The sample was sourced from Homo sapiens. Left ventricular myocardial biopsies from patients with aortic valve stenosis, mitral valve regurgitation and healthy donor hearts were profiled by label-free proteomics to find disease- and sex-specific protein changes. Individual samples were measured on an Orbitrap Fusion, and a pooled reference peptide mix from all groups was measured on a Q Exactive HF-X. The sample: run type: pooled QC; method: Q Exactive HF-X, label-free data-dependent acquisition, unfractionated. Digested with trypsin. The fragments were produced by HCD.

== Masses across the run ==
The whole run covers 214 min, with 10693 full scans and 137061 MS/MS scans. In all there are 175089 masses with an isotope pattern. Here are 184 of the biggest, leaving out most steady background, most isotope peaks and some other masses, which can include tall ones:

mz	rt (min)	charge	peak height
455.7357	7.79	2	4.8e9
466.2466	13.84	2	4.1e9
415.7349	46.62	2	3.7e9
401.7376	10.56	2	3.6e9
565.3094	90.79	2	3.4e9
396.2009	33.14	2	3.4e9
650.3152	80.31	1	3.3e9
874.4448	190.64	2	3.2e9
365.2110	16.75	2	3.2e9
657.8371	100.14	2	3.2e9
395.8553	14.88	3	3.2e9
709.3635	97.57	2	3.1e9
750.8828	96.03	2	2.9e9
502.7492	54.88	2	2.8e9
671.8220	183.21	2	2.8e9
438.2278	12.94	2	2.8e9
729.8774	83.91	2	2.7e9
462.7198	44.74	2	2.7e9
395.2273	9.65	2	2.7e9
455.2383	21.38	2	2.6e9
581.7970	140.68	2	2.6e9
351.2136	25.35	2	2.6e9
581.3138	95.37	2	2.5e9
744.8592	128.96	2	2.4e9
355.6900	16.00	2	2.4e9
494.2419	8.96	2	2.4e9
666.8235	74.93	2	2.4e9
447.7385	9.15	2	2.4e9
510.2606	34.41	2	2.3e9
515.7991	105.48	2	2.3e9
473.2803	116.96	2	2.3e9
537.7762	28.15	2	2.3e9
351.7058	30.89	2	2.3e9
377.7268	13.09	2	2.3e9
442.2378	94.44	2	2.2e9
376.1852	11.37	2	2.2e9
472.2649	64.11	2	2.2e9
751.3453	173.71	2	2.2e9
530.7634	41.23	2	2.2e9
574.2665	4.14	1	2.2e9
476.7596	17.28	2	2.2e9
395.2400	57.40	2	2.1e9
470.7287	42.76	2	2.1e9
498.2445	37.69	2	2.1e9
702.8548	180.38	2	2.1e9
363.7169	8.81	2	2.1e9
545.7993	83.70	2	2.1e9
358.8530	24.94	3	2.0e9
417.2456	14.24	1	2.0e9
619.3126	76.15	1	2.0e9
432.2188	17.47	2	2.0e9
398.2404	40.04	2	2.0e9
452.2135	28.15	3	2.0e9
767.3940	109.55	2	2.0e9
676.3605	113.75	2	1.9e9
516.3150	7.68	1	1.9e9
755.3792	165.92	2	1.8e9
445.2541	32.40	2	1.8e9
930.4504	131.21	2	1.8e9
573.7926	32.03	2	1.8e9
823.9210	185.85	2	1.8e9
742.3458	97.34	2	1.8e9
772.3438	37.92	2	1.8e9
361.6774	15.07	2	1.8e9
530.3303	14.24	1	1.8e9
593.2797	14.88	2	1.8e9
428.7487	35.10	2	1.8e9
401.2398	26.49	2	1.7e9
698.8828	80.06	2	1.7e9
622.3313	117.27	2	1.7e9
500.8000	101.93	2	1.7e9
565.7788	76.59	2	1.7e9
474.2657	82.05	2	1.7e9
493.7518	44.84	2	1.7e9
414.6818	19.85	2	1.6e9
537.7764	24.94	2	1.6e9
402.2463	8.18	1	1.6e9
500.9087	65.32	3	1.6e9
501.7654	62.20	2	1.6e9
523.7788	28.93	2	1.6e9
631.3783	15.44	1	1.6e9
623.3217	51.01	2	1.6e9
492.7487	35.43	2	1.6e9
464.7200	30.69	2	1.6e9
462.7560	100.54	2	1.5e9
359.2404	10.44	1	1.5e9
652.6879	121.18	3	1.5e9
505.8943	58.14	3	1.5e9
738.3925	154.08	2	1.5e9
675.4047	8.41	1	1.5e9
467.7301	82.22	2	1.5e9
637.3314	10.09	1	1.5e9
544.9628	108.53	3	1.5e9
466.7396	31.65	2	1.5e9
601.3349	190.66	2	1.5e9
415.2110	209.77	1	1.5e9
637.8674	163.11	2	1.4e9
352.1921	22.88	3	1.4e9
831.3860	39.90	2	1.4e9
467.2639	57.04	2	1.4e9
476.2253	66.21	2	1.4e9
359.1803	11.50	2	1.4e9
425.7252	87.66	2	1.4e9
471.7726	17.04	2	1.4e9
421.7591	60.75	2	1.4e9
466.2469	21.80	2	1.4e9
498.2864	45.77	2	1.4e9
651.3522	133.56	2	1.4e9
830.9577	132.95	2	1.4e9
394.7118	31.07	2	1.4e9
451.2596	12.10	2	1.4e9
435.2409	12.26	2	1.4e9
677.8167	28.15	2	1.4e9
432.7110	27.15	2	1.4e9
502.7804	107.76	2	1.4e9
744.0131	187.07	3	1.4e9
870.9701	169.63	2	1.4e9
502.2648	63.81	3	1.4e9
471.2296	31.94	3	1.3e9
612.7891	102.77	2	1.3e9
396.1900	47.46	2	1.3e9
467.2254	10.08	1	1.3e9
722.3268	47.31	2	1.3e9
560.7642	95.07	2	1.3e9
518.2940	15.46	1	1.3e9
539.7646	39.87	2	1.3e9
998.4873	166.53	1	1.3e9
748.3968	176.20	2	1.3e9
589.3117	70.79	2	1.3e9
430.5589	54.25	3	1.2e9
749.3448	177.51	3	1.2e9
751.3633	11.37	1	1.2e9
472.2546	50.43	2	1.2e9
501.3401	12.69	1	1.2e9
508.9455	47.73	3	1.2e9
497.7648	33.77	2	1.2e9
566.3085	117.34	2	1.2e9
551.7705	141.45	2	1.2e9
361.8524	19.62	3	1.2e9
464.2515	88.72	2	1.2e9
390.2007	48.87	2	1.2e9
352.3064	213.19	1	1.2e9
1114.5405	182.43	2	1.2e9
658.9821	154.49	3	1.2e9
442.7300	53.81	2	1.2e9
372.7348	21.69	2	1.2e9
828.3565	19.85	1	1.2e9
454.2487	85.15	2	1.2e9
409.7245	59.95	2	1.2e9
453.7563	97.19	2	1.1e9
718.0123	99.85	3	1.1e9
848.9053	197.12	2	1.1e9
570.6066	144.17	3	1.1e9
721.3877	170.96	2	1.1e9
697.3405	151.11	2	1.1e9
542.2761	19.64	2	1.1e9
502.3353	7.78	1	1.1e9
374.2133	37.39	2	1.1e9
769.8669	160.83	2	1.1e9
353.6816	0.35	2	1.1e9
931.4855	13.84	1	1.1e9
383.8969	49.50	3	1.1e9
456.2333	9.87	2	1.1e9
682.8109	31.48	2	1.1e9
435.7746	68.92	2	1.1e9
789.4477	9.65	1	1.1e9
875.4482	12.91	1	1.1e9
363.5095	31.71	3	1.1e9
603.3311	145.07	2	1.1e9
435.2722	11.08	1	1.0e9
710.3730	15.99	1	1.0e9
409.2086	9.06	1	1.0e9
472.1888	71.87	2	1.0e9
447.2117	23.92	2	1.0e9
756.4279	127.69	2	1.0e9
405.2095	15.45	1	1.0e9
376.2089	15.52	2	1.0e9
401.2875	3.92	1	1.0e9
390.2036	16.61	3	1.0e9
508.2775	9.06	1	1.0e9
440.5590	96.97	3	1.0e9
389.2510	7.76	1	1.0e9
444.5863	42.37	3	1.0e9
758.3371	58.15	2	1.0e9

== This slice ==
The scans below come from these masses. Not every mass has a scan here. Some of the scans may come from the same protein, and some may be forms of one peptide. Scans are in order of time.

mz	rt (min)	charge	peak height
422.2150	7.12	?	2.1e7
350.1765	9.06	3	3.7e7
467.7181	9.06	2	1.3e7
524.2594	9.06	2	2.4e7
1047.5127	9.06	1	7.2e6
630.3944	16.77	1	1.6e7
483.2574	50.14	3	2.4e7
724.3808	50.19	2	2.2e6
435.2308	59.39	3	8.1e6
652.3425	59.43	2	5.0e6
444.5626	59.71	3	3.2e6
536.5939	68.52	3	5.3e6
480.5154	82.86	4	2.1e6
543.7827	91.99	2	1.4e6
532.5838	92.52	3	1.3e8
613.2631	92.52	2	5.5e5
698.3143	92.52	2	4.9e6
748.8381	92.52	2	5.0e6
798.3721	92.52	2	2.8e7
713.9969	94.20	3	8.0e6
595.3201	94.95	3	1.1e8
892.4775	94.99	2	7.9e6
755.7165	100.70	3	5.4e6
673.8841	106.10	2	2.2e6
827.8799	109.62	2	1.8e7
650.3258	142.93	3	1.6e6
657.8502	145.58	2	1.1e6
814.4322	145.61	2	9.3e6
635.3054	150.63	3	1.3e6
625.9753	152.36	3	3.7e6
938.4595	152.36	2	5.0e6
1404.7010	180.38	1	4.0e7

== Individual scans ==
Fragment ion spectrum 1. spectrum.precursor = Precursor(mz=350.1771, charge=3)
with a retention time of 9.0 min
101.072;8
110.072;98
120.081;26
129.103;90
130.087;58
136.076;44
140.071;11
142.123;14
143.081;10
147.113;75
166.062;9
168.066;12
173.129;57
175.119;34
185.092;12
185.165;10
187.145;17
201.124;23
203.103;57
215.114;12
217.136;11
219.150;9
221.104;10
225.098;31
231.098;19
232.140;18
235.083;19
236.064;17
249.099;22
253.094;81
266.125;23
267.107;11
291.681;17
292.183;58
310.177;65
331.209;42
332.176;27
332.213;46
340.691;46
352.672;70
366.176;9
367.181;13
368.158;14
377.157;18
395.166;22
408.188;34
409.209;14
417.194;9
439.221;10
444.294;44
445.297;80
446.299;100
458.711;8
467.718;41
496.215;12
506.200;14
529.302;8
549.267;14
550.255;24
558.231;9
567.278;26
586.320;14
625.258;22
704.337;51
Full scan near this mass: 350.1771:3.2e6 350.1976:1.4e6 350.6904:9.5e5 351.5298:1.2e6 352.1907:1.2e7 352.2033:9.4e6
What each peak is: 147.113 -> y1; 310.177 -> y2; 439.221 -> y3; 567.278 -> y4; 704.337 -> y5; 352.672 -> y5(2+); 417.194 -> y6(2+); 467.718 -> y7(2+); 129.103 -> y1-H2O; 130.087 -> y1-NH3; 549.267 -> y4-H2O; 550.255 -> y4-NH3; 408.188 -> y6-H2O(2+); 458.711 -> y7-H2O(2+); 187.145 -> a2; 368.158 -> int(TEH); 377.157 -> int(EHQ-H2O); 395.166 -> int(EHQ); 496.215 -> int(TEHQ); 558.231 -> int(HQEY); 101.072 -> imm Q; 110.072 -> imm H; 136.076 -> imm Y
Peptide: LTEHQEYK selected as M+1 (confidence 0.99)
From: Titin (TTN, Q8WZ42)

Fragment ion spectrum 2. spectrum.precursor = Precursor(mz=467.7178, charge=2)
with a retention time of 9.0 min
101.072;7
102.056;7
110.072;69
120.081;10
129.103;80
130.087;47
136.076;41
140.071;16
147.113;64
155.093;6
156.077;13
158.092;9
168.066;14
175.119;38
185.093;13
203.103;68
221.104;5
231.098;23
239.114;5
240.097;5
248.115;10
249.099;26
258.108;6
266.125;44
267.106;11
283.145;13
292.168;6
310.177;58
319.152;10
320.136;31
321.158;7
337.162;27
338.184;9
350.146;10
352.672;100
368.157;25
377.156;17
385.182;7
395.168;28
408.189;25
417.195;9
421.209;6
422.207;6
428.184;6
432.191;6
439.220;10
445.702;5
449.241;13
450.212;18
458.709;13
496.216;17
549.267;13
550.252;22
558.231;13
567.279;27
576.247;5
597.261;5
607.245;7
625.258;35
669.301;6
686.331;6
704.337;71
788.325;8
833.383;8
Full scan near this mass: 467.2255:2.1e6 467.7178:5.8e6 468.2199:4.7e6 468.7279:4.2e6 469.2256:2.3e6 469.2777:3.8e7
What each peak is: 147.113 -> y1; 310.177 -> y2; 439.220 -> y3; 567.279 -> y4; 704.337 -> y5; 352.672 -> y5(2+); 833.383 -> y6; 417.195 -> y6(2+); 231.098 -> b2; 368.157 -> b3; 496.216 -> b4; 625.258 -> b5; 788.325 -> b6; 129.103 -> y1-H2O; 130.087 -> y1-NH3; 292.168 -> y2-H2O; 421.209 -> y3-H2O; 549.267 -> y4-H2O; 550.252 -> y4-NH3; 686.331 -> y5-H2O; 408.189 -> y6-H2O(2+); 350.146 -> b3-H2O; 240.097 -> b4-NH3(2+); 607.245 -> b5-H2O; 203.103 -> a2; 597.261 -> a5; 458.709 -> p-H2O(2+); 258.108 -> int(QE); 266.125 -> int(HQ); 377.156 -> int(EHQ-H2O); 395.168 -> int(EHQ); 558.231 -> int(HQEY); 101.072 -> imm Q; 102.056 -> imm E; 110.072 -> imm H; 136.076 -> imm Y
Peptide: TEHQEYK (confidence 0.99)
From: Titin (TTN, Q8WZ42)

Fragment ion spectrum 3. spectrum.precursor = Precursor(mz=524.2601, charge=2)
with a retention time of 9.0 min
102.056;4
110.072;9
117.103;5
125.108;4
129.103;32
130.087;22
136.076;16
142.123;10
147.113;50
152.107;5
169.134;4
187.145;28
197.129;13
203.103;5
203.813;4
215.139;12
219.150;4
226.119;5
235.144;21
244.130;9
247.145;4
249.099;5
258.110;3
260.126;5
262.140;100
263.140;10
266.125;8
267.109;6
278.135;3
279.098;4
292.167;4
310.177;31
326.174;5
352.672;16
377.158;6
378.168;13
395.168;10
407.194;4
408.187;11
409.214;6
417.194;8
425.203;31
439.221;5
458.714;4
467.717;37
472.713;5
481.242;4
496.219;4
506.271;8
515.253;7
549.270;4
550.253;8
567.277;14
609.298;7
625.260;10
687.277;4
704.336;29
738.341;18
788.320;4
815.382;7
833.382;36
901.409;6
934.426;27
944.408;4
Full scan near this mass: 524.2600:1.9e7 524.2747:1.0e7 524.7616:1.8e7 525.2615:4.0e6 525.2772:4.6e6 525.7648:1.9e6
Against scan 2, the neutral mass is about 113.08 Da heavier. The two peak together, so the shorter may have broken off the longer in the ion source. Shared peaks include scan 2's y1, y2, y3, y4, y5, y5(2+), y6 and y6(2+). Shifted by that mass: that scan's b3 to 481.242 (b4 here), b4 to 609.298 (b5 here), b5 to 738.341 (b6 here), b6 to 901.409 (b7 here).
What each peak is: 147.113 -> y1; 310.177 -> y2; 439.221 -> y3; 567.277 -> y4; 704.336 -> y5; 352.672 -> y5(2+); 833.382 -> y6; 417.194 -> y6(2+); 934.426 -> y7; 467.717 -> y7(2+); 215.139 -> b2; 481.242 -> b4; 609.298 -> b5; 738.341 -> b6; 901.409 -> b7; 129.103 -> y1-H2O; 130.087 -> y1-NH3; 292.167 -> y2-H2O; 549.270 -> y4-H2O; 550.253 -> y4-NH3; 408.187 -> y6-H2O(2+); 458.714 -> y7-H2O(2+); 197.129 -> b2-H2O; 326.174 -> b3-H2O; 187.145 -> a2; 515.253 -> p-H2O(2+); 249.099 -> int(EH-H2O); 258.110 -> int(QE); 266.125 -> int(HQ); 267.109 -> int(EH); 377.158 -> int(EHQ-H2O); 395.168 -> int(EHQ); 496.219 -> int(TEHQ); 102.056 -> imm E; 110.072 -> imm H; 136.076 -> imm Y
Peptide: LTEHQEYK (confidence 0.99)
From: Titin (TTN, Q8WZ42)

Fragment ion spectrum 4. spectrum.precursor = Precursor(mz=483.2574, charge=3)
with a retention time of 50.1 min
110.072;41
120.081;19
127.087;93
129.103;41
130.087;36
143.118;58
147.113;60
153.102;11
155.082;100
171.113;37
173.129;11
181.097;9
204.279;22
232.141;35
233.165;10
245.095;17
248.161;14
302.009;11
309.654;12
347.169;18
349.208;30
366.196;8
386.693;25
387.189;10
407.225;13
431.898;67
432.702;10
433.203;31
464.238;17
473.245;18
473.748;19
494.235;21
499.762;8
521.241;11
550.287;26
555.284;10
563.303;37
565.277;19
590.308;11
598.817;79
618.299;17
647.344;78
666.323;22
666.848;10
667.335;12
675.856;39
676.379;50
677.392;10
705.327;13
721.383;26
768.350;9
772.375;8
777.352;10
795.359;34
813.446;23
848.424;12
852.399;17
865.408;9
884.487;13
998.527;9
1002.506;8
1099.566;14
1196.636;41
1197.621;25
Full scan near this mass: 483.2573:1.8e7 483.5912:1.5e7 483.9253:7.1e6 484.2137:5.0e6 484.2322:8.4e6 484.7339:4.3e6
What each peak is: 147.113 -> y1; 248.161 -> y2; 349.208 -> y3; 464.238 -> y4; 563.303 -> y5; 813.446 -> y7; 407.225 -> y7(2+); 884.487 -> y8; 998.527 -> y9; 499.762 -> y9(2+); 1196.636 -> y11; 598.817 -> y11(2+); 647.344 -> y12(2+); 431.898 -> y12(3+); 675.856 -> y13(2+); 155.082 -> b2; 772.375 -> b8; 386.693 -> b8(2+); 1099.566 -> b11; 550.287 -> b11(2+); 129.103 -> y1-H2O; 130.087 -> y1-NH3; 590.308 -> y11-NH3(2+); 666.848 -> y13-H2O(2+); 667.335 -> y13-NH3(2+); 127.087 -> a2; 618.299 -> int(PPTNAH); 110.072 -> imm H
Peptide: PGPPTNAHIVDTTK (confidence 0.99)
From: Titin (TTN, Q8WZ42)

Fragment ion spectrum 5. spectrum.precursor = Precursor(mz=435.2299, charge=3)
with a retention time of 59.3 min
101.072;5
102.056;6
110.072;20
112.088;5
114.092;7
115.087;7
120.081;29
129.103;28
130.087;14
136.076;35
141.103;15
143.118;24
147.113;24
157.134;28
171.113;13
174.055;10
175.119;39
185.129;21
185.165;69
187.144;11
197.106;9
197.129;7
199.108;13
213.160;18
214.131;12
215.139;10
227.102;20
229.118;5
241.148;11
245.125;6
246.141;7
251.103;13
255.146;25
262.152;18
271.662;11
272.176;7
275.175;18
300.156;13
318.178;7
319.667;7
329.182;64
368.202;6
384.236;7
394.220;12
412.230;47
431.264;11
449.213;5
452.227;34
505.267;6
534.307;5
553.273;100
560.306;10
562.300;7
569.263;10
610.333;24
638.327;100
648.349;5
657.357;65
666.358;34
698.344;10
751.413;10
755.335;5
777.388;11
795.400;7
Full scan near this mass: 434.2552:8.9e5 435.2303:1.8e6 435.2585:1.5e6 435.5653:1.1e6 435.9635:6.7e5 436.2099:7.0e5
What each peak is: 175.119 -> y1; 262.152 -> y2; 452.227 -> y3; 553.273 -> y4; 666.358 -> y5; 795.400 -> y6; 214.131 -> b2; 412.230 -> b4; 255.146 -> b5(2+); 638.327 -> b6; 319.667 -> b6(2+); 751.413 -> b7; 245.125 -> y2-NH3; 648.349 -> y5-H2O; 777.388 -> y6-H2O; 197.106 -> b2-NH3; 394.220 -> b4-H2O; 246.141 -> b5-H2O(2+); 384.236 -> a4; 610.333 -> a6; 102.056 -> imm E; 112.088 -> imm R-NH3
Peptide: GRPTPEITW(kyn)SR (confidence 0.90)
From: Titin (TTN, Q8WZ42)

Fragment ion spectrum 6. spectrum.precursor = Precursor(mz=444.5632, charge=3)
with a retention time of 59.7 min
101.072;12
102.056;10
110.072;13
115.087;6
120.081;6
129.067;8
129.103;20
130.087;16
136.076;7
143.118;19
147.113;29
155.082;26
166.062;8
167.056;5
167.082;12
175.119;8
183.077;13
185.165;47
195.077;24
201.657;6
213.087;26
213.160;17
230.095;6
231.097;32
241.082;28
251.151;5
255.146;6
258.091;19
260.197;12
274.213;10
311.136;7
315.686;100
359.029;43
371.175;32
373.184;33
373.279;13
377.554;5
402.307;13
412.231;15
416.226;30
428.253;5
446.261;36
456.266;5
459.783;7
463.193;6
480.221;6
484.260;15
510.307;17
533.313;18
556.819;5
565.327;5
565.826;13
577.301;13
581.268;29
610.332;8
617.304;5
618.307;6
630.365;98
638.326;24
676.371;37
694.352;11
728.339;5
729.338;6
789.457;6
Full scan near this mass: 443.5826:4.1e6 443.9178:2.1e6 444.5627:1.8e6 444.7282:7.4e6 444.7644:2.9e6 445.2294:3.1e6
What each peak is: 175.119 -> y1; 480.221 -> y3; 581.268 -> y4; 694.352 -> y5; 412.231 -> b4; 255.146 -> b5(2+); 638.326 -> b6; 463.193 -> y3-NH3; 610.332 -> a6; 102.056 -> imm E
Peptide: GRPTPEITW(diox)SR (confidence 0.40)
From: Titin (TTN, Q8WZ42), if the peptide is right

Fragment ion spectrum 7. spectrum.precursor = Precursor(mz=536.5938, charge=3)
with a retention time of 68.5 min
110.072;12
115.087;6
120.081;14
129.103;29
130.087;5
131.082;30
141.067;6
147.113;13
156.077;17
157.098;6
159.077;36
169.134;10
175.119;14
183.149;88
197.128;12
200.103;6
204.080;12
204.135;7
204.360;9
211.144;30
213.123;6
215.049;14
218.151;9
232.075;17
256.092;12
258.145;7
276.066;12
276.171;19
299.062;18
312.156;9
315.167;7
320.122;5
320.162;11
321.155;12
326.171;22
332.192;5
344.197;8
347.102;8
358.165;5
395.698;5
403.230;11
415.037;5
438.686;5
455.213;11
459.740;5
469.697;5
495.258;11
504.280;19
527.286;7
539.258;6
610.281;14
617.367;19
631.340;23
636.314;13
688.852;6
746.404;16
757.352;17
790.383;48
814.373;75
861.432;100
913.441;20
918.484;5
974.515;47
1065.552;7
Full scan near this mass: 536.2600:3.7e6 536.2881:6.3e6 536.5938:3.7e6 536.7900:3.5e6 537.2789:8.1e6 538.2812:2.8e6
What each peak is: 156.077 -> y1; 539.258 -> y5; 636.314 -> y6; 790.383 -> y8; 395.698 -> y8(2+); 918.484 -> y9; 459.740 -> y9(2+); 1065.552 -> y10; 631.340 -> y12(2+); 688.852 -> y13(2+); 232.075 -> b2; 347.102 -> b3; 204.080 -> a2; 110.072 -> imm H; 120.081 -> imm F
Peptide: AC(cam)DPVFKPGPPTNAH (confidence 0.99)
From: Titin (TTN, Q8WZ42)

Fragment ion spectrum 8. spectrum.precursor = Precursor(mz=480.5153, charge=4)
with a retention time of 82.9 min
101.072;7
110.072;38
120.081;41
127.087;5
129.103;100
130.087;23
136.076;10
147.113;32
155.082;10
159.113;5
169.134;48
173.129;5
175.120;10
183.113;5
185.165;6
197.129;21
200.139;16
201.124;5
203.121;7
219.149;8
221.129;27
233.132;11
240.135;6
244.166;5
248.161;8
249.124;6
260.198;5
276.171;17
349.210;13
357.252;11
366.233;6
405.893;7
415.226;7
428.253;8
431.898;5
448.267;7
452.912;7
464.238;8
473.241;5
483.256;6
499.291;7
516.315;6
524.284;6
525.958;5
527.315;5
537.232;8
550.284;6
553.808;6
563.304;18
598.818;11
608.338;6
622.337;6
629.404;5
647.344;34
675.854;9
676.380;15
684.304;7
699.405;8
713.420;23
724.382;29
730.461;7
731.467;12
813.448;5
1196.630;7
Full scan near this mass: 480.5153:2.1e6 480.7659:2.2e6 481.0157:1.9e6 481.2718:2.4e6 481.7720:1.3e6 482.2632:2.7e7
Against scan 4, the neutral mass is about 471.28 Da heavier. Recurring here: that scan's y4, y5, y7, y11, y11(2+), y12(2+), y12(3+) and y13(2+). Shifted by that mass, divided by the ion's charge: scan 4's b8(2+) to 622.337 (b12(2+) here).
What each peak is: 147.113 -> y1; 248.161 -> y2; 349.210 -> y3; 464.238 -> y4; 563.304 -> y5; 813.448 -> y7; 1196.630 -> y11; 598.818 -> y11(2+); 647.344 -> y12(2+); 431.898 -> y12(3+); 675.854 -> y13(2+); 724.382 -> y14(2+); 483.256 -> y14(3+); 525.958 -> y15(3+); 197.129 -> b2; 553.808 -> b11(2+); 622.337 -> b12(2+); 415.226 -> b12(3+); 524.284 -> b15(3+); 129.103 -> y1-H2O; 130.087 -> y1-NH3; 276.171 -> b5-H2O(2+); 169.134 -> a2; 127.087 -> int(PG-CO); 155.082 -> int(PG); 110.072 -> imm H; 120.081 -> imm F
Peptide: PVFKPGPPTNAHIVDTTK (confidence 0.99)
From: Titin (TTN, Q8WZ42)

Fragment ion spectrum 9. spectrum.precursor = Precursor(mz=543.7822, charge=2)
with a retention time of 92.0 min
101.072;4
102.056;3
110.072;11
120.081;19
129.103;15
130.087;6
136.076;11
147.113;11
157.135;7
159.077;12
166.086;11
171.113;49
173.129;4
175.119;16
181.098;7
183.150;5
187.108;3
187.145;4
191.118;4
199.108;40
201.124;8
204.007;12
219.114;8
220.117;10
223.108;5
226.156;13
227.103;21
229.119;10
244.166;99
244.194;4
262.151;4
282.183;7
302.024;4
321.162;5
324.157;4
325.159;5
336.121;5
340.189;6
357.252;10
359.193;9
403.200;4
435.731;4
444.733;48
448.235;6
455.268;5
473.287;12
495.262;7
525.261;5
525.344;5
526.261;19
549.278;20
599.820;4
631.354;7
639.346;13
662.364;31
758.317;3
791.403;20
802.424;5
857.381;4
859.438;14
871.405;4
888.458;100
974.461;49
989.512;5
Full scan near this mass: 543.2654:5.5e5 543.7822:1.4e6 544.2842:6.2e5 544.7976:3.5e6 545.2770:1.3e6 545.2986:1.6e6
What each peak is: 175.119 -> y1; 262.151 -> y2; 448.235 -> y3; 549.278 -> y4; 662.364 -> y5; 791.403 -> y6; 888.458 -> y7; 444.733 -> y7(2+); 989.512 -> y8; 495.262 -> y8(2+); 199.108 -> b2; 435.731 -> y7-H2O(2+); 181.098 -> b2-H2O; 171.113 -> a2; 227.103 -> int(PE); 340.189 -> int(PEI); 102.056 -> imm E
Peptide: PTPEITWSR (confidence 0.99)
From: Titin (TTN, Q8WZ42)

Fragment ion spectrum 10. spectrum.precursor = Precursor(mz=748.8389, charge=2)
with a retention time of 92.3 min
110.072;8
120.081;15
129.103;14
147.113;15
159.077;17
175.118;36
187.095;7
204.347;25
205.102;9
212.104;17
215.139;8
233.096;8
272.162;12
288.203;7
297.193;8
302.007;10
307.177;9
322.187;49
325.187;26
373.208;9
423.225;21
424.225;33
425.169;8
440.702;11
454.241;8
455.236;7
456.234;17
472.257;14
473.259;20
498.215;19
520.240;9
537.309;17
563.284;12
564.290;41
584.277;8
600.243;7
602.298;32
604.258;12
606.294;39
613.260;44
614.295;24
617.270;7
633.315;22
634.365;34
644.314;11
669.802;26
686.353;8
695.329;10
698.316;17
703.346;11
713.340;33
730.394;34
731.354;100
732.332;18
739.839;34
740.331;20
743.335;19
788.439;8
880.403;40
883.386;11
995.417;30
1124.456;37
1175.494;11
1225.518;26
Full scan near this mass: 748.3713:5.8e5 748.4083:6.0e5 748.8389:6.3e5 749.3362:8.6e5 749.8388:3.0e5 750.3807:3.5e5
What each peak is: 175.118 -> y1; 322.187 -> y2; 614.295 -> y4; 743.335 -> y5; 880.403 -> y6; 440.702 -> y6(2+); 995.417 -> y7; 498.215 -> y7(2+); 1124.456 -> y8; 1225.518 -> y9; 613.260 -> y9(2+); 669.802 -> y10(2+); 698.316 -> y11(2+); 159.077 -> b2; 272.162 -> b3; 373.208 -> b4; 617.270 -> b6; 883.386 -> b8; 1175.494 -> b10; 604.258 -> y9-H2O(2+); 739.839 -> p-H2O(2+); 740.331 -> p-NH3(2+); 215.139 -> int(LT); 110.072 -> imm H; 120.081 -> imm F
Peptide: TGLTEDHEYEFR (confidence 0.99)
From: Titin (TTN, Q8WZ42)

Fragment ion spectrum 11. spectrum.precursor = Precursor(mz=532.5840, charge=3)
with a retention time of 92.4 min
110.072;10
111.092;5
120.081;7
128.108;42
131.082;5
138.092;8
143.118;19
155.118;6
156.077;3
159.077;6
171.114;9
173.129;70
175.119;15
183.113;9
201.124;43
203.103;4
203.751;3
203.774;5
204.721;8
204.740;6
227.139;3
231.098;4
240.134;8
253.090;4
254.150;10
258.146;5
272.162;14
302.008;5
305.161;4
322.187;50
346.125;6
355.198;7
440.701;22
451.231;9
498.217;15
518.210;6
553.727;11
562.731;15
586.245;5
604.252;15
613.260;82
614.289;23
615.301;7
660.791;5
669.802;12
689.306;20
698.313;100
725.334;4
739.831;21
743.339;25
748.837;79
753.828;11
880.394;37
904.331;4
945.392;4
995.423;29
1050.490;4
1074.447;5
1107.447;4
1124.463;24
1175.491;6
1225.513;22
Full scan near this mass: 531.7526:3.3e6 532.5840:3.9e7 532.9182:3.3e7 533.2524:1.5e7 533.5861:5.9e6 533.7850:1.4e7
Against scan 10, the neutral mass is about 99.07 Da heavier. The two peak together, so the shorter may have broken off the longer in the ion source. The peaks in common include scan 10's y6(2+), y7, y7(2+), y8, y9, y9(2+), y10(2+) and y11(2+). Shifted by that mass: scan 10's b2 to 258.146 (b3 here).
What each peak is: 175.119 -> y1; 322.187 -> y2; 451.231 -> y3; 614.289 -> y4; 743.339 -> y5; 880.394 -> y6; 440.701 -> y6(2+); 995.423 -> y7; 498.217 -> y7(2+); 1124.463 -> y8; 562.731 -> y8(2+); 1225.513 -> y9; 613.260 -> y9(2+); 669.802 -> y10(2+); 698.313 -> y11(2+); 748.837 -> y12(2+); 201.124 -> b2; 258.146 -> b3; 305.161 -> y2-NH3; 1107.447 -> y8-NH3; 553.727 -> y8-H2O(2+); 604.252 -> y9-H2O(2+); 660.791 -> y10-H2O(2+); 689.306 -> y11-H2O(2+); 739.831 -> y12-H2O(2+); 183.113 -> b2-H2O; 240.134 -> b3-H2O; 173.129 -> a2; 131.082 -> int(TG-CO); 143.118 -> int(GL-CO); 159.077 -> int(TG); 171.114 -> int(GL); 203.103 -> int(TE-CO); 231.098 -> int(TE); 254.150 -> int(TGL-H2O); 272.162 -> int(TGL); 346.125 -> int(TED); 110.072 -> imm H; 120.081 -> imm F
Peptide: VTGLTEDHEYEFR (confidence 0.99)
From: Titin (TTN, Q8WZ42)

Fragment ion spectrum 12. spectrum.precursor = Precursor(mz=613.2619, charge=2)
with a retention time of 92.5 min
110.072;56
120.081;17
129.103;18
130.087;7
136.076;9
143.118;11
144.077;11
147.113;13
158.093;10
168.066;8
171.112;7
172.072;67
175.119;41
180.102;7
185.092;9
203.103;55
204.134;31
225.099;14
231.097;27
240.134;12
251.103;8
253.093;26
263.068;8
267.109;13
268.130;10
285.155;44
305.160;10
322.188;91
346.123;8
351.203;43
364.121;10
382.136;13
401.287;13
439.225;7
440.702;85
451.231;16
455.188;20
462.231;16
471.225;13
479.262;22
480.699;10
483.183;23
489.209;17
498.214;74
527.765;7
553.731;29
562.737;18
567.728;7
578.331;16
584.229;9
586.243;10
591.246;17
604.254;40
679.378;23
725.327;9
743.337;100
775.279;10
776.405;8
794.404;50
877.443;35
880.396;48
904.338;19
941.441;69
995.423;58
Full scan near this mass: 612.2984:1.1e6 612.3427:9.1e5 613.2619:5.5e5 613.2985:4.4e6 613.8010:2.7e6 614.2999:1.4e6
Relative to scan 10, this peptide measures about 271.15 Da lighter. The two peak together, so the shorter may have broken off the longer in the ion source. Recurring here: that scan's y1, y2, y5, y6, y6(2+), y7 and y7(2+). Shifted by that mass, divided by the ion's charge: that scan's b6 to 346.123 (b3 here), b10 to 904.338 (b7 here), y11(2+) to 562.737 (y8(2+) here).
What each peak is: 175.119 -> y1; 322.188 -> y2; 451.231 -> y3; 743.337 -> y5; 880.396 -> y6; 440.702 -> y6(2+); 995.423 -> y7; 498.214 -> y7(2+); 562.737 -> y8(2+); 231.097 -> b2; 346.123 -> b3; 483.183 -> b4; 904.338 -> b7; 158.093 -> y1-NH3; 305.160 -> y2-NH3; 725.327 -> y5-H2O; 489.209 -> y7-H2O(2+); 553.731 -> y8-H2O(2+); 203.103 -> a2; 455.188 -> a4; 604.254 -> p-H2O(2+); 225.099 -> int(DH-CO); 253.093 -> int(DH); 267.109 -> int(HE); 382.136 -> int(EDH); 110.072 -> imm H; 120.081 -> imm F; 136.076 -> imm Y
Peptide: TEDHEYEFR (confidence 0.99)
From: Titin (TTN, Q8WZ42)

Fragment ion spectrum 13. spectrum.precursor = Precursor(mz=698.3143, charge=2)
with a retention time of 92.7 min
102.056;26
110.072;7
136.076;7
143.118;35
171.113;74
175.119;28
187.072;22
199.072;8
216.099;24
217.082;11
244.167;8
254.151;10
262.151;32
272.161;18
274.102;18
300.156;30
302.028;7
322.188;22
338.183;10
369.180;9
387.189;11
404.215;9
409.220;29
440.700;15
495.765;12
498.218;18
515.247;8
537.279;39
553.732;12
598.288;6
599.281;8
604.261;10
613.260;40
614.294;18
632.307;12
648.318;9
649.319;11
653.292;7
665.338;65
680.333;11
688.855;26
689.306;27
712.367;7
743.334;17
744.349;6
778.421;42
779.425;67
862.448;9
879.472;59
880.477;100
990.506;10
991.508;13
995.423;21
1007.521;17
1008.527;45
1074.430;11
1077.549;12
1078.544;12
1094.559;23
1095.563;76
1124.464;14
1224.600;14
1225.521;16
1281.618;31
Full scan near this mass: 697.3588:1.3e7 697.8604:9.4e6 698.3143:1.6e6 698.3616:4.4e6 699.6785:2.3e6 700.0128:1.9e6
Relative to scan 10, this peptide measures about 101.05 Da lighter. The two peak together, so the shorter may have broken off the longer in the ion source. Shared peaks include scan 10's y4, y5, y6(2+), y7, y7(2+), y8, y9 and y9(2+). Shifted by that mass: that scan's b3 to 171.113 (b2 here), b4 to 272.161 (b3 here), b10 to 1074.430 (b9 here).
What each peak is: 175.119 -> y1; 322.188 -> y2; 614.294 -> y4; 743.334 -> y5; 440.700 -> y6(2+); 995.423 -> y7; 498.218 -> y7(2+); 1124.464 -> y8; 1225.521 -> y9; 613.260 -> y9(2+); 171.113 -> b2; 272.161 -> b3; 653.292 -> b6; 1074.430 -> b9; 553.732 -> y8-H2O(2+); 604.261 -> y9-H2O(2+); 254.151 -> b3-H2O; 143.118 -> a2; 244.167 -> a3; 689.306 -> p-H2O(2+); 102.056 -> imm E; 110.072 -> imm H; 136.076 -> imm Y
Peptide: GLTEDHEYEFR (confidence 0.99)
From: Titin (TTN, Q8WZ42)

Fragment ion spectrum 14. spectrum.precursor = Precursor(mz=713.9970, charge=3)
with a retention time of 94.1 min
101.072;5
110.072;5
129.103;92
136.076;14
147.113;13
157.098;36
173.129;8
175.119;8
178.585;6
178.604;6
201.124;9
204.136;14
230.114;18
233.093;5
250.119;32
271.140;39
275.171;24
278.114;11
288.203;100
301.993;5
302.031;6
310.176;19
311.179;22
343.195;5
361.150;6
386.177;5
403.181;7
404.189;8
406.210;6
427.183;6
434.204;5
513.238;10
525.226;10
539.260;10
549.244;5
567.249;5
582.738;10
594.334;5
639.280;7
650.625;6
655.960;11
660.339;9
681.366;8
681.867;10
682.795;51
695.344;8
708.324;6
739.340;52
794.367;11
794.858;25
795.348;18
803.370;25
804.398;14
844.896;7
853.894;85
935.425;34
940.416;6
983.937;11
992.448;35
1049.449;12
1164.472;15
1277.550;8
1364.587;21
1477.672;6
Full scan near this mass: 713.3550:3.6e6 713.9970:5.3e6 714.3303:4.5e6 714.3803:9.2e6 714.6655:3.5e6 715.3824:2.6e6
What each peak is: 147.113 -> y1; 204.136 -> y2; 275.171 -> y3; 660.339 -> y6; 1049.449 -> y9; 525.226 -> y9(2+); 1164.472 -> y10; 582.738 -> y10(2+); 1277.550 -> y11; 639.280 -> y11(2+); 1364.587 -> y12; 682.795 -> y12(2+); 1477.672 -> y13; 739.340 -> y13(2+); 803.370 -> y14(2+); 853.894 -> y15(2+); 935.425 -> y16(2+); 992.448 -> y17(2+); 157.098 -> b2; 271.140 -> b3; 434.204 -> b4; 794.367 -> y14-H2O(2+); 794.858 -> y14-NH3(2+); 983.937 -> y17-NH3(2+); 129.103 -> a2; 406.210 -> a4; 708.324 -> p-NH3(3+); 173.129 -> int(LS-CO); 201.124 -> int(LS); 230.114 -> int(TQ); 250.119 -> int(NY-CO); 278.114 -> int(NY); 343.195 -> int(TQL); 386.177 -> int(DRN); 101.072 -> imm Q; 136.076 -> imm Y
Peptide: GVNYTQLSIDNC(cam)DRNDAGK (confidence 0.99)
From: Titin (TTN, Q8WZ42)

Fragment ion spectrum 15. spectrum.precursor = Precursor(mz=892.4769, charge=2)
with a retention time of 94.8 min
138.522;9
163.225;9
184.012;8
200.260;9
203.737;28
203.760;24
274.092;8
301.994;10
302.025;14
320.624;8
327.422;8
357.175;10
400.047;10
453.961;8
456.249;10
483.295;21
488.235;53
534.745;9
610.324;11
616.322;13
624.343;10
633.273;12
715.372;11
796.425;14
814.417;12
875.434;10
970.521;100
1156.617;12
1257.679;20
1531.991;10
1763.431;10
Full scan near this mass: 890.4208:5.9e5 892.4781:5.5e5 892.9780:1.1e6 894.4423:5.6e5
What each peak is: 488.235 -> y4; 616.322 -> y5; 970.521 -> y9; 1156.617 -> y11; 1257.679 -> y12; 456.249 -> b5; 715.372 -> b8; 814.417 -> b9; 610.324 -> b7-H2O; 796.425 -> b9-H2O; 357.175 -> int(GLGE); 483.295 -> int(PGTVK)
Peptide: VGLGEATSVPGTVKPEDK (confidence 0.90)
From: Titin (TTN, Q8WZ42)

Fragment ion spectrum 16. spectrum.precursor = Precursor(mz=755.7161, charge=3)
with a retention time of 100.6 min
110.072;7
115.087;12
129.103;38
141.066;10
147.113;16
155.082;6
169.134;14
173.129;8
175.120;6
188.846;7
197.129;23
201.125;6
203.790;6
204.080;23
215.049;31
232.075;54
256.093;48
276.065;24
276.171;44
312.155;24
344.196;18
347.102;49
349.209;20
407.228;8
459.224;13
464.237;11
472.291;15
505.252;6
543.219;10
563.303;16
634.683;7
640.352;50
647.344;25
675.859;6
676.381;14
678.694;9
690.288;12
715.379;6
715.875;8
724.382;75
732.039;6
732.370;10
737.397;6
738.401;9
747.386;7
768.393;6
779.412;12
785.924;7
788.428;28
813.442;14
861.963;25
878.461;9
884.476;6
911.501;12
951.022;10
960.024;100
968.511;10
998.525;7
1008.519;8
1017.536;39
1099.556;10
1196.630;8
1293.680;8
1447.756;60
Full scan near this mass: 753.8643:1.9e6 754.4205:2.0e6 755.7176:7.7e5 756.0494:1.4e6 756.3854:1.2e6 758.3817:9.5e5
Against scan 8, this peptide measures about 346.09 Da heavier. Recurring here: that scan's y3, y4, y5, y7, y11, y12(2+), y13(2+) and y14(2+). Moved by the same mass: that scan's b2 to 543.219 (b5 here).
What each peak is: 147.113 -> y1; 349.209 -> y3; 464.237 -> y4; 563.303 -> y5; 676.381 -> y6; 813.442 -> y7; 407.228 -> y7(2+); 884.476 -> y8; 998.525 -> y9; 1196.630 -> y11; 1293.680 -> y12; 647.344 -> y12(2+); 675.859 -> y13(2+); 1447.756 -> y14; 724.382 -> y14(2+); 788.428 -> y15(2+); 861.963 -> y16(2+); 911.501 -> y17(2+); 960.024 -> y18(2+); 640.352 -> y18(3+); 1017.536 -> y19(2+); 678.694 -> y19(3+); 732.039 -> y20(3+); 232.075 -> b2; 347.102 -> b3; 543.219 -> b5; 690.288 -> b6; 129.103 -> y1-H2O; 715.379 -> y14-H2O(2+); 715.875 -> y14-NH3(2+); 951.022 -> y18-H2O(2+); 1008.519 -> y19-H2O(2+); 204.080 -> a2; 155.082 -> int(PG); 169.134 -> int(PV-CO); 197.129 -> int(PV); 276.065 -> int(C(cam)D); 276.171 -> int(FK); 312.155 -> int(DPV); 344.196 -> int(PVF); 459.224 -> int(DPVF); 472.291 -> int(PVFK); 110.072 -> imm H; 732.370 -> y20(3+) 13C
Peptide: AC(cam)DPVFKPGPPTNAHIVDTTK (confidence 0.99)
From: Titin (TTN, Q8WZ42)

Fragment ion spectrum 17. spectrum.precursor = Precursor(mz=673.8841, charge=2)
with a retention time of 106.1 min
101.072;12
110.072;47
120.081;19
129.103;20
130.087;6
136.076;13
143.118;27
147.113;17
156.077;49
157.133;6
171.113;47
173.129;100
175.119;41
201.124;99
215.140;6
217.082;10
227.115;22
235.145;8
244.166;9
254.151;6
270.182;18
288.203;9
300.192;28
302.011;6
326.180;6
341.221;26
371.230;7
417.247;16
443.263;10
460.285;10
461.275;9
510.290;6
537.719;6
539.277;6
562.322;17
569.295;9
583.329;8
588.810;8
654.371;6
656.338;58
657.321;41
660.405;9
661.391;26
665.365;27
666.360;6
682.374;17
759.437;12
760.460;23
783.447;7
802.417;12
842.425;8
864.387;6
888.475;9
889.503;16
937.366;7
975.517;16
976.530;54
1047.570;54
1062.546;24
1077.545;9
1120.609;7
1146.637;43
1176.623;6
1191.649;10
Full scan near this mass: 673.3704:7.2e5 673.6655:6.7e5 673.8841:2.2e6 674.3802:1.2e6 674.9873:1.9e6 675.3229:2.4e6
What each peak is: 147.113 -> y1; 461.275 -> y4; 562.322 -> y5; 661.391 -> y6; 760.460 -> y7; 889.503 -> y8; 976.530 -> y9; 1047.570 -> y10; 1146.637 -> y11; 201.124 -> b2; 300.192 -> b3; 371.230 -> b4; 129.103 -> y1-H2O; 130.087 -> y1-NH3; 443.263 -> y4-H2O; 569.295 -> b6-H2O; 173.129 -> a2; 665.365 -> p-NH3(2+); 143.118 -> int(VA-CO); 171.113 -> int(VA); 217.082 -> int(SE); 270.182 -> int(VVA)
Peptide: TVVASEVVTNSLK (confidence 0.99)
From: Titin (TTN, Q8WZ42)

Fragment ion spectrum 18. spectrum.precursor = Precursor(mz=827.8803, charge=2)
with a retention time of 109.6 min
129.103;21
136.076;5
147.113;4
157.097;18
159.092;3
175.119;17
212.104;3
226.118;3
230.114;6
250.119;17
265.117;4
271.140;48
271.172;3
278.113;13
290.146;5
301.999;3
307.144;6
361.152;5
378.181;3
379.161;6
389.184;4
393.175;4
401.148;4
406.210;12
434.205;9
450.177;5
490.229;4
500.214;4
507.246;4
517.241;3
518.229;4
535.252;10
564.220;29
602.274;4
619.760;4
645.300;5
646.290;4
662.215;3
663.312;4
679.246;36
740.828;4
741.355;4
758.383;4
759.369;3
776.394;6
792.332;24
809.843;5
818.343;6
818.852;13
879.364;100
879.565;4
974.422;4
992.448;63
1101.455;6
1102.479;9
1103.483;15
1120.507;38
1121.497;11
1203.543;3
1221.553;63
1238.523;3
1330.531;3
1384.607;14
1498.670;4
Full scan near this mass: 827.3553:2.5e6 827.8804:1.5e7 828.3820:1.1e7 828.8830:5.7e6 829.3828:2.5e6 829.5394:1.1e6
Compared with scan 14, this peptide measures about 485.22 Da lighter. Shared peaks include that scan's b2, b3 and b4. Shifted by that mass: that scan's y6 to 175.119 (y1 here), y9 to 564.220 (y4 here), y10 to 679.246 (y5 here), y11 to 792.332 (y6 here), y12 to 879.364 (y7 here).
What each peak is: 175.119 -> y1; 290.146 -> y2; 450.177 -> y3; 564.220 -> y4; 679.246 -> y5; 792.332 -> y6; 879.364 -> y7; 992.448 -> y8; 1120.507 -> y9; 1221.553 -> y10; 1384.607 -> y11; 1498.670 -> y12; 157.097 -> b2; 271.140 -> b3; 434.205 -> b4; 535.252 -> b5; 663.312 -> b6; 776.394 -> b7; 662.215 -> y5-NH3; 1103.483 -> y9-NH3; 1203.543 -> y10-H2O; 602.274 -> y10-H2O(2+); 740.828 -> y12-H2O(2+); 517.241 -> b5-H2O; 518.229 -> b5-NH3; 645.300 -> b6-H2O; 646.290 -> b6-NH3; 758.383 -> b7-H2O; 759.369 -> b7-NH3; 129.103 -> a2; 406.210 -> a4; 212.104 -> int(TQ-H2O); 230.114 -> int(TQ); 250.119 -> int(NY-CO); 265.117 -> int(YT); 278.113 -> int(NY); 361.152 -> int(NYT-H2O); 379.161 -> int(NYT); 393.175 -> int(YTQ); 136.076 -> imm Y
Peptide: GVNYTQLSIDNC(cam)DR (confidence 0.99)
From: Titin (TTN, Q8WZ42)

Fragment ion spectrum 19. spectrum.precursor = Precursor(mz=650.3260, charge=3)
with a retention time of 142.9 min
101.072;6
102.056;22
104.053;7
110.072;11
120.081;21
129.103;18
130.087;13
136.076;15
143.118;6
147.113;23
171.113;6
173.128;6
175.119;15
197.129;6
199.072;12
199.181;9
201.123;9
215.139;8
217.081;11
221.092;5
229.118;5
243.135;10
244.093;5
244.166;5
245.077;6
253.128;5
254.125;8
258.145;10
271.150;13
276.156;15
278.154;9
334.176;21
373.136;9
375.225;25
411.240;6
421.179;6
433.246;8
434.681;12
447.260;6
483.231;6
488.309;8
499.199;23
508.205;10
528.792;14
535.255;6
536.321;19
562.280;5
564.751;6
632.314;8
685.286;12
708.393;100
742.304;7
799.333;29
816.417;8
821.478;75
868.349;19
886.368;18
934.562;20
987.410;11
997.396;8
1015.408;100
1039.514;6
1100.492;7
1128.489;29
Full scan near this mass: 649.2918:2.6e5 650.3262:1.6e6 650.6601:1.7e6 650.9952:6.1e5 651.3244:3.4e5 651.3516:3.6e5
What each peak is: 147.113 -> y1; 276.156 -> y2; 375.225 -> y3; 488.309 -> y4; 708.393 -> y6; 821.478 -> y7; 411.240 -> y7(2+); 934.562 -> y8; 271.150 -> b2; 483.231 -> b4; 685.286 -> b6; 742.304 -> b7; 799.333 -> b8; 886.368 -> b9; 1015.408 -> b10; 508.205 -> b10(2+); 1128.489 -> b11; 564.751 -> b11(2+); 129.103 -> y1-H2O; 130.087 -> y1-NH3; 258.145 -> y2-H2O; 254.125 -> b2-NH3; 868.349 -> b9-H2O; 434.681 -> b9-H2O(2+); 997.396 -> b10-H2O; 499.199 -> b10-H2O(2+); 987.410 -> a10; 1100.492 -> a11; 143.118 -> int(IG-CO); 171.113 -> int(IG); 199.072 -> int(SE-H2O); 201.123 -> int(VE-CO); 215.139 -> int(EI-CO); 217.081 -> int(SE); 221.092 -> int(GY); 229.118 -> int(VE); 243.135 -> int(EI); 334.176 -> int(IGY); 433.246 -> int(GYIV); 447.260 -> int(IIGY); 102.056 -> imm E; 136.076 -> imm Y
Peptide: NRPDSDGGSEIIGYIVEK (confidence 0.99)
From: Titin (TTN, Q8WZ42)

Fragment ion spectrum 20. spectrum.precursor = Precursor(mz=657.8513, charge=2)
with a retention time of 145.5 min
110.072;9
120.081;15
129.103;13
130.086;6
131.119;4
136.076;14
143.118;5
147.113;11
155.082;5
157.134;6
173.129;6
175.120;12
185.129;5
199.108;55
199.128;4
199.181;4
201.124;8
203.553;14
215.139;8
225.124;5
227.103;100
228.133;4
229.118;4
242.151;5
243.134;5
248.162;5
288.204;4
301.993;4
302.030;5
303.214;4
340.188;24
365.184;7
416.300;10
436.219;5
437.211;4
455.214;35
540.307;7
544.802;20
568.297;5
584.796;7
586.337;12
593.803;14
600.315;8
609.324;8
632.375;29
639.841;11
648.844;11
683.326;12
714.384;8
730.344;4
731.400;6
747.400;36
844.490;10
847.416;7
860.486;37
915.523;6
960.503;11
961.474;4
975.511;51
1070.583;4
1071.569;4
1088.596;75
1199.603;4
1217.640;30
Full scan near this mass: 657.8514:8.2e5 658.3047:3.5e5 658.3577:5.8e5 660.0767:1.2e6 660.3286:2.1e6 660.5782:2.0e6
What each peak is: 147.113 -> y1; 303.214 -> y2; 416.300 -> y3; 632.375 -> y5; 747.400 -> y6; 860.486 -> y7; 975.511 -> y8; 1088.596 -> y9; 544.802 -> y9(2+); 1217.640 -> y10; 609.324 -> y10(2+); 227.103 -> b2; 340.188 -> b3; 455.214 -> b4; 568.297 -> b5; 683.326 -> b6; 584.796 -> b10(2+); 129.103 -> y1-H2O; 130.086 -> y1-NH3; 1070.583 -> y9-H2O; 1071.569 -> y9-NH3; 600.315 -> y10-H2O(2+); 199.108 -> a2; 540.307 -> a5; 648.844 -> p-H2O(2+); 201.124 -> int(LD-CO); 215.139 -> int(EL-CO); 225.124 -> int(EL-H2O); 229.118 -> int(LD); 243.134 -> int(EL)
Peptide: PELDLDSELRK (confidence 0.99)
From: Titin (TTN, Q8WZ42)

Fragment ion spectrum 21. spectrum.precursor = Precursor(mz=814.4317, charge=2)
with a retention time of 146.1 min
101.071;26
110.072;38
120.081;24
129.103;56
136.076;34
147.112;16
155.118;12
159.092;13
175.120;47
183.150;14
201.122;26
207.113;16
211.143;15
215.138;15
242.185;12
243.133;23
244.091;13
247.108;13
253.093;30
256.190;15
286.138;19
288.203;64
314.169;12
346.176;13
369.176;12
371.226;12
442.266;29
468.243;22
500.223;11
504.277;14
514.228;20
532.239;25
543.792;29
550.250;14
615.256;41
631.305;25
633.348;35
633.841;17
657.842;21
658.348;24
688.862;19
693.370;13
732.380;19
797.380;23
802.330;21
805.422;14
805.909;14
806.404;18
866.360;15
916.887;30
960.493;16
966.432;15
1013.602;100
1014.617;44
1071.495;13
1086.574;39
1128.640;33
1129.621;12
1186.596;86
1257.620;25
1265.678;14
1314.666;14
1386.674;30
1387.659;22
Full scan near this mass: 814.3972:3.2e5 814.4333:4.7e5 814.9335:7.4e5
What each peak is: 175.120 -> y1; 288.203 -> y2; 504.277 -> y4; 732.380 -> y6; 960.493 -> y8; 1186.596 -> y10; 1257.620 -> y11; 1386.674 -> y12; 242.185 -> b2; 371.226 -> b3; 442.266 -> b4; 805.422 -> p-H2O(2+); 805.909 -> p-NH3(2+); 314.169 -> int(LEA); 806.404 -> p-NH3(2+) 13C
Peptide: KLEAPELDLDSELR (confidence 0.99)
From: Titin (TTN, Q8WZ42)

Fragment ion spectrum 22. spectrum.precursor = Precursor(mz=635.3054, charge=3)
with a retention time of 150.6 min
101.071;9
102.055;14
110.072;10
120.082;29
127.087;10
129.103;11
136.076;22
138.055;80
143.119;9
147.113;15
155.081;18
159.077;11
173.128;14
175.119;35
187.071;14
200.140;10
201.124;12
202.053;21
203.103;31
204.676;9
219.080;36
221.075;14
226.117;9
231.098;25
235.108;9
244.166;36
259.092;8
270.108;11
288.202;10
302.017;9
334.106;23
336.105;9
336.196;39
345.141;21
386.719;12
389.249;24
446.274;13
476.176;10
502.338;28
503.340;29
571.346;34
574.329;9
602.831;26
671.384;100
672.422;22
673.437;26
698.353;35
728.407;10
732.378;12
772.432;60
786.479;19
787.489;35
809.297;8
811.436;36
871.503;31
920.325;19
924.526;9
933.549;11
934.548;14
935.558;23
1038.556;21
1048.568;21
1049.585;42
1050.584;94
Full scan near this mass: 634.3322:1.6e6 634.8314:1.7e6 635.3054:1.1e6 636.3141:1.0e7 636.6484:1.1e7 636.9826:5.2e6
What each peak is: 175.119 -> y1; 288.202 -> y2; 446.274 -> y4; 574.329 -> y5; 671.384 -> y6; 336.196 -> y6(2+); 772.432 -> y7; 386.719 -> y7(2+); 871.503 -> y8; 187.071 -> b2; 920.325 -> b7; 159.077 -> a2; 476.176 -> int(EW(diox)Q); 101.071 -> imm Q; 102.055 -> imm E
Peptide: ADEEEW(diox)QIVTPQTGLR (confidence 0.80)
From: Titin (TTN, Q8WZ42), if the peptide is right

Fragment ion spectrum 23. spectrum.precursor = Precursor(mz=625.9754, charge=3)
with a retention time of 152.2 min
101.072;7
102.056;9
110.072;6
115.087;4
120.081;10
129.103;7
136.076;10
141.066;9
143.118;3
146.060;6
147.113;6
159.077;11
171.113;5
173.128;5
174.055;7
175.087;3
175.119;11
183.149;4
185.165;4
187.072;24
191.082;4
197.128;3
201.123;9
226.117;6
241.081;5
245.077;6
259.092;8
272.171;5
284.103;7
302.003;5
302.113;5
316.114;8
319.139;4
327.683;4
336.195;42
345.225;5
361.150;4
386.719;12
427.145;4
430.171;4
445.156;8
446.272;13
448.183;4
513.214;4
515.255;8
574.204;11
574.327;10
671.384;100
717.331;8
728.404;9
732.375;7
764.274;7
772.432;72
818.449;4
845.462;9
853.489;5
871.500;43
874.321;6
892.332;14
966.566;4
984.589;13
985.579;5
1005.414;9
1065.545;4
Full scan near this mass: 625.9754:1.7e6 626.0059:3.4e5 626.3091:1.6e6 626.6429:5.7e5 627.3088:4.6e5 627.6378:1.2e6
What each peak is: 175.119 -> y1; 345.225 -> y3; 446.272 -> y4; 574.327 -> y5; 671.384 -> y6; 336.195 -> y6(2+); 772.432 -> y7; 386.719 -> y7(2+); 871.500 -> y8; 984.589 -> y9; 187.072 -> b2; 316.114 -> b3; 445.156 -> b4; 574.204 -> b5; 764.274 -> b6; 892.332 -> b7; 1005.414 -> b8; 327.683 -> y6-NH3(2+); 853.489 -> y8-H2O; 966.566 -> y9-H2O; 427.145 -> b4-H2O; 874.321 -> b7-H2O; 159.077 -> a2; 143.118 -> int(GL-CO); 171.113 -> int(GL); 173.128 -> int(VT-CO); 201.123 -> int(VT); 226.117 -> int(PQ); 241.081 -> int(EE-H2O); 245.077 -> int(DE); 259.092 -> int(EE); 319.139 -> int(W(kyn)Q); 430.171 -> int(EW(kyn)Q-H2O); 448.183 -> int(EW(kyn)Q); 101.072 -> imm Q; 102.056 -> imm E
Peptide: ADEEEW(kyn)QIVTPQTGLR (confidence 0.90)
From: Titin (TTN, Q8WZ42)

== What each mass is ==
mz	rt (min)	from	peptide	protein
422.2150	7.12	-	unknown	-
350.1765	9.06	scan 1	LTEHQEYK selected as M+1	TTN
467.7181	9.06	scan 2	TEHQEYK	TTN
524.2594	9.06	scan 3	LTEHQEYK	TTN
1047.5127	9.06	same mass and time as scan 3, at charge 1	LTEHQEYK	TTN
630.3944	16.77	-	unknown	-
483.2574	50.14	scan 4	PGPPTNAHIVDTTK	TTN
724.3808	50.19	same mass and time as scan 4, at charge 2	PGPPTNAHIVDTTK	TTN
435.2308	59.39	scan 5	GRPTPEITW(kyn)SR	TTN
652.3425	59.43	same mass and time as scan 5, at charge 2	GRPTPEITW(kyn)SR	TTN
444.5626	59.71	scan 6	GRPTPEITW(diox)SR (only a guess)	TTN, if the peptide is right
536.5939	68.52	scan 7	AC(cam)DPVFKPGPPTNAH	TTN
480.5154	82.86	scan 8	PVFKPGPPTNAHIVDTTK	TTN
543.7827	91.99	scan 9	PTPEITWSR	TTN
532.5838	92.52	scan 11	VTGLTEDHEYEFR	TTN
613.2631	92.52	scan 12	TEDHEYEFR	TTN
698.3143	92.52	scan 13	GLTEDHEYEFR	TTN
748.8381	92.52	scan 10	TGLTEDHEYEFR	TTN
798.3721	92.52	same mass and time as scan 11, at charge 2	VTGLTEDHEYEFR	TTN
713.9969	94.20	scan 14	GVNYTQLSIDNC(cam)DRNDAGK	TTN
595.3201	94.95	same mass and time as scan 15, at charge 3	VGLGEATSVPGTVKPEDK	TTN
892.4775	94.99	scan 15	VGLGEATSVPGTVKPEDK	TTN
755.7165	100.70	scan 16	AC(cam)DPVFKPGPPTNAHIVDTTK	TTN
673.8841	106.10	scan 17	TVVASEVVTNSLK	TTN
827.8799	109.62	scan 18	GVNYTQLSIDNC(cam)DR	TTN
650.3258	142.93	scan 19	NRPDSDGGSEIIGYIVEK	TTN
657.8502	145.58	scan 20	PELDLDSELRK	TTN
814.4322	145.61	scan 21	KLEAPELDLDSELR	TTN
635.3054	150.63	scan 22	ADEEEW(diox)QIVTPQTGLR (uncertain)	TTN, if the peptide is right
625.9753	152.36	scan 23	ADEEEW(kyn)QIVTPQTGLR	TTN
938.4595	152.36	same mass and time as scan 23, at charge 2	ADEEEW(kyn)QIVTPQTGLR	TTN
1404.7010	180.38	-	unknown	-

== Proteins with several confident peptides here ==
- Scans 1, 2, 3, 4, 5, 7, 8, 9, 10, 11, 12, 13, 14, 15, 16, 17, 18, 19, 20, 21 and 23: 20 peptides of Titin (TTN, Q8WZ42). These scans cover residues 24694-24706, 24767-24784, 24807-24819, 24840-24860, 24888-24903, 24912-24919, 24928-24959, 24977-24987 and 25001-25019 of its 34350 residues. Scans 6 and 22 may belong here too.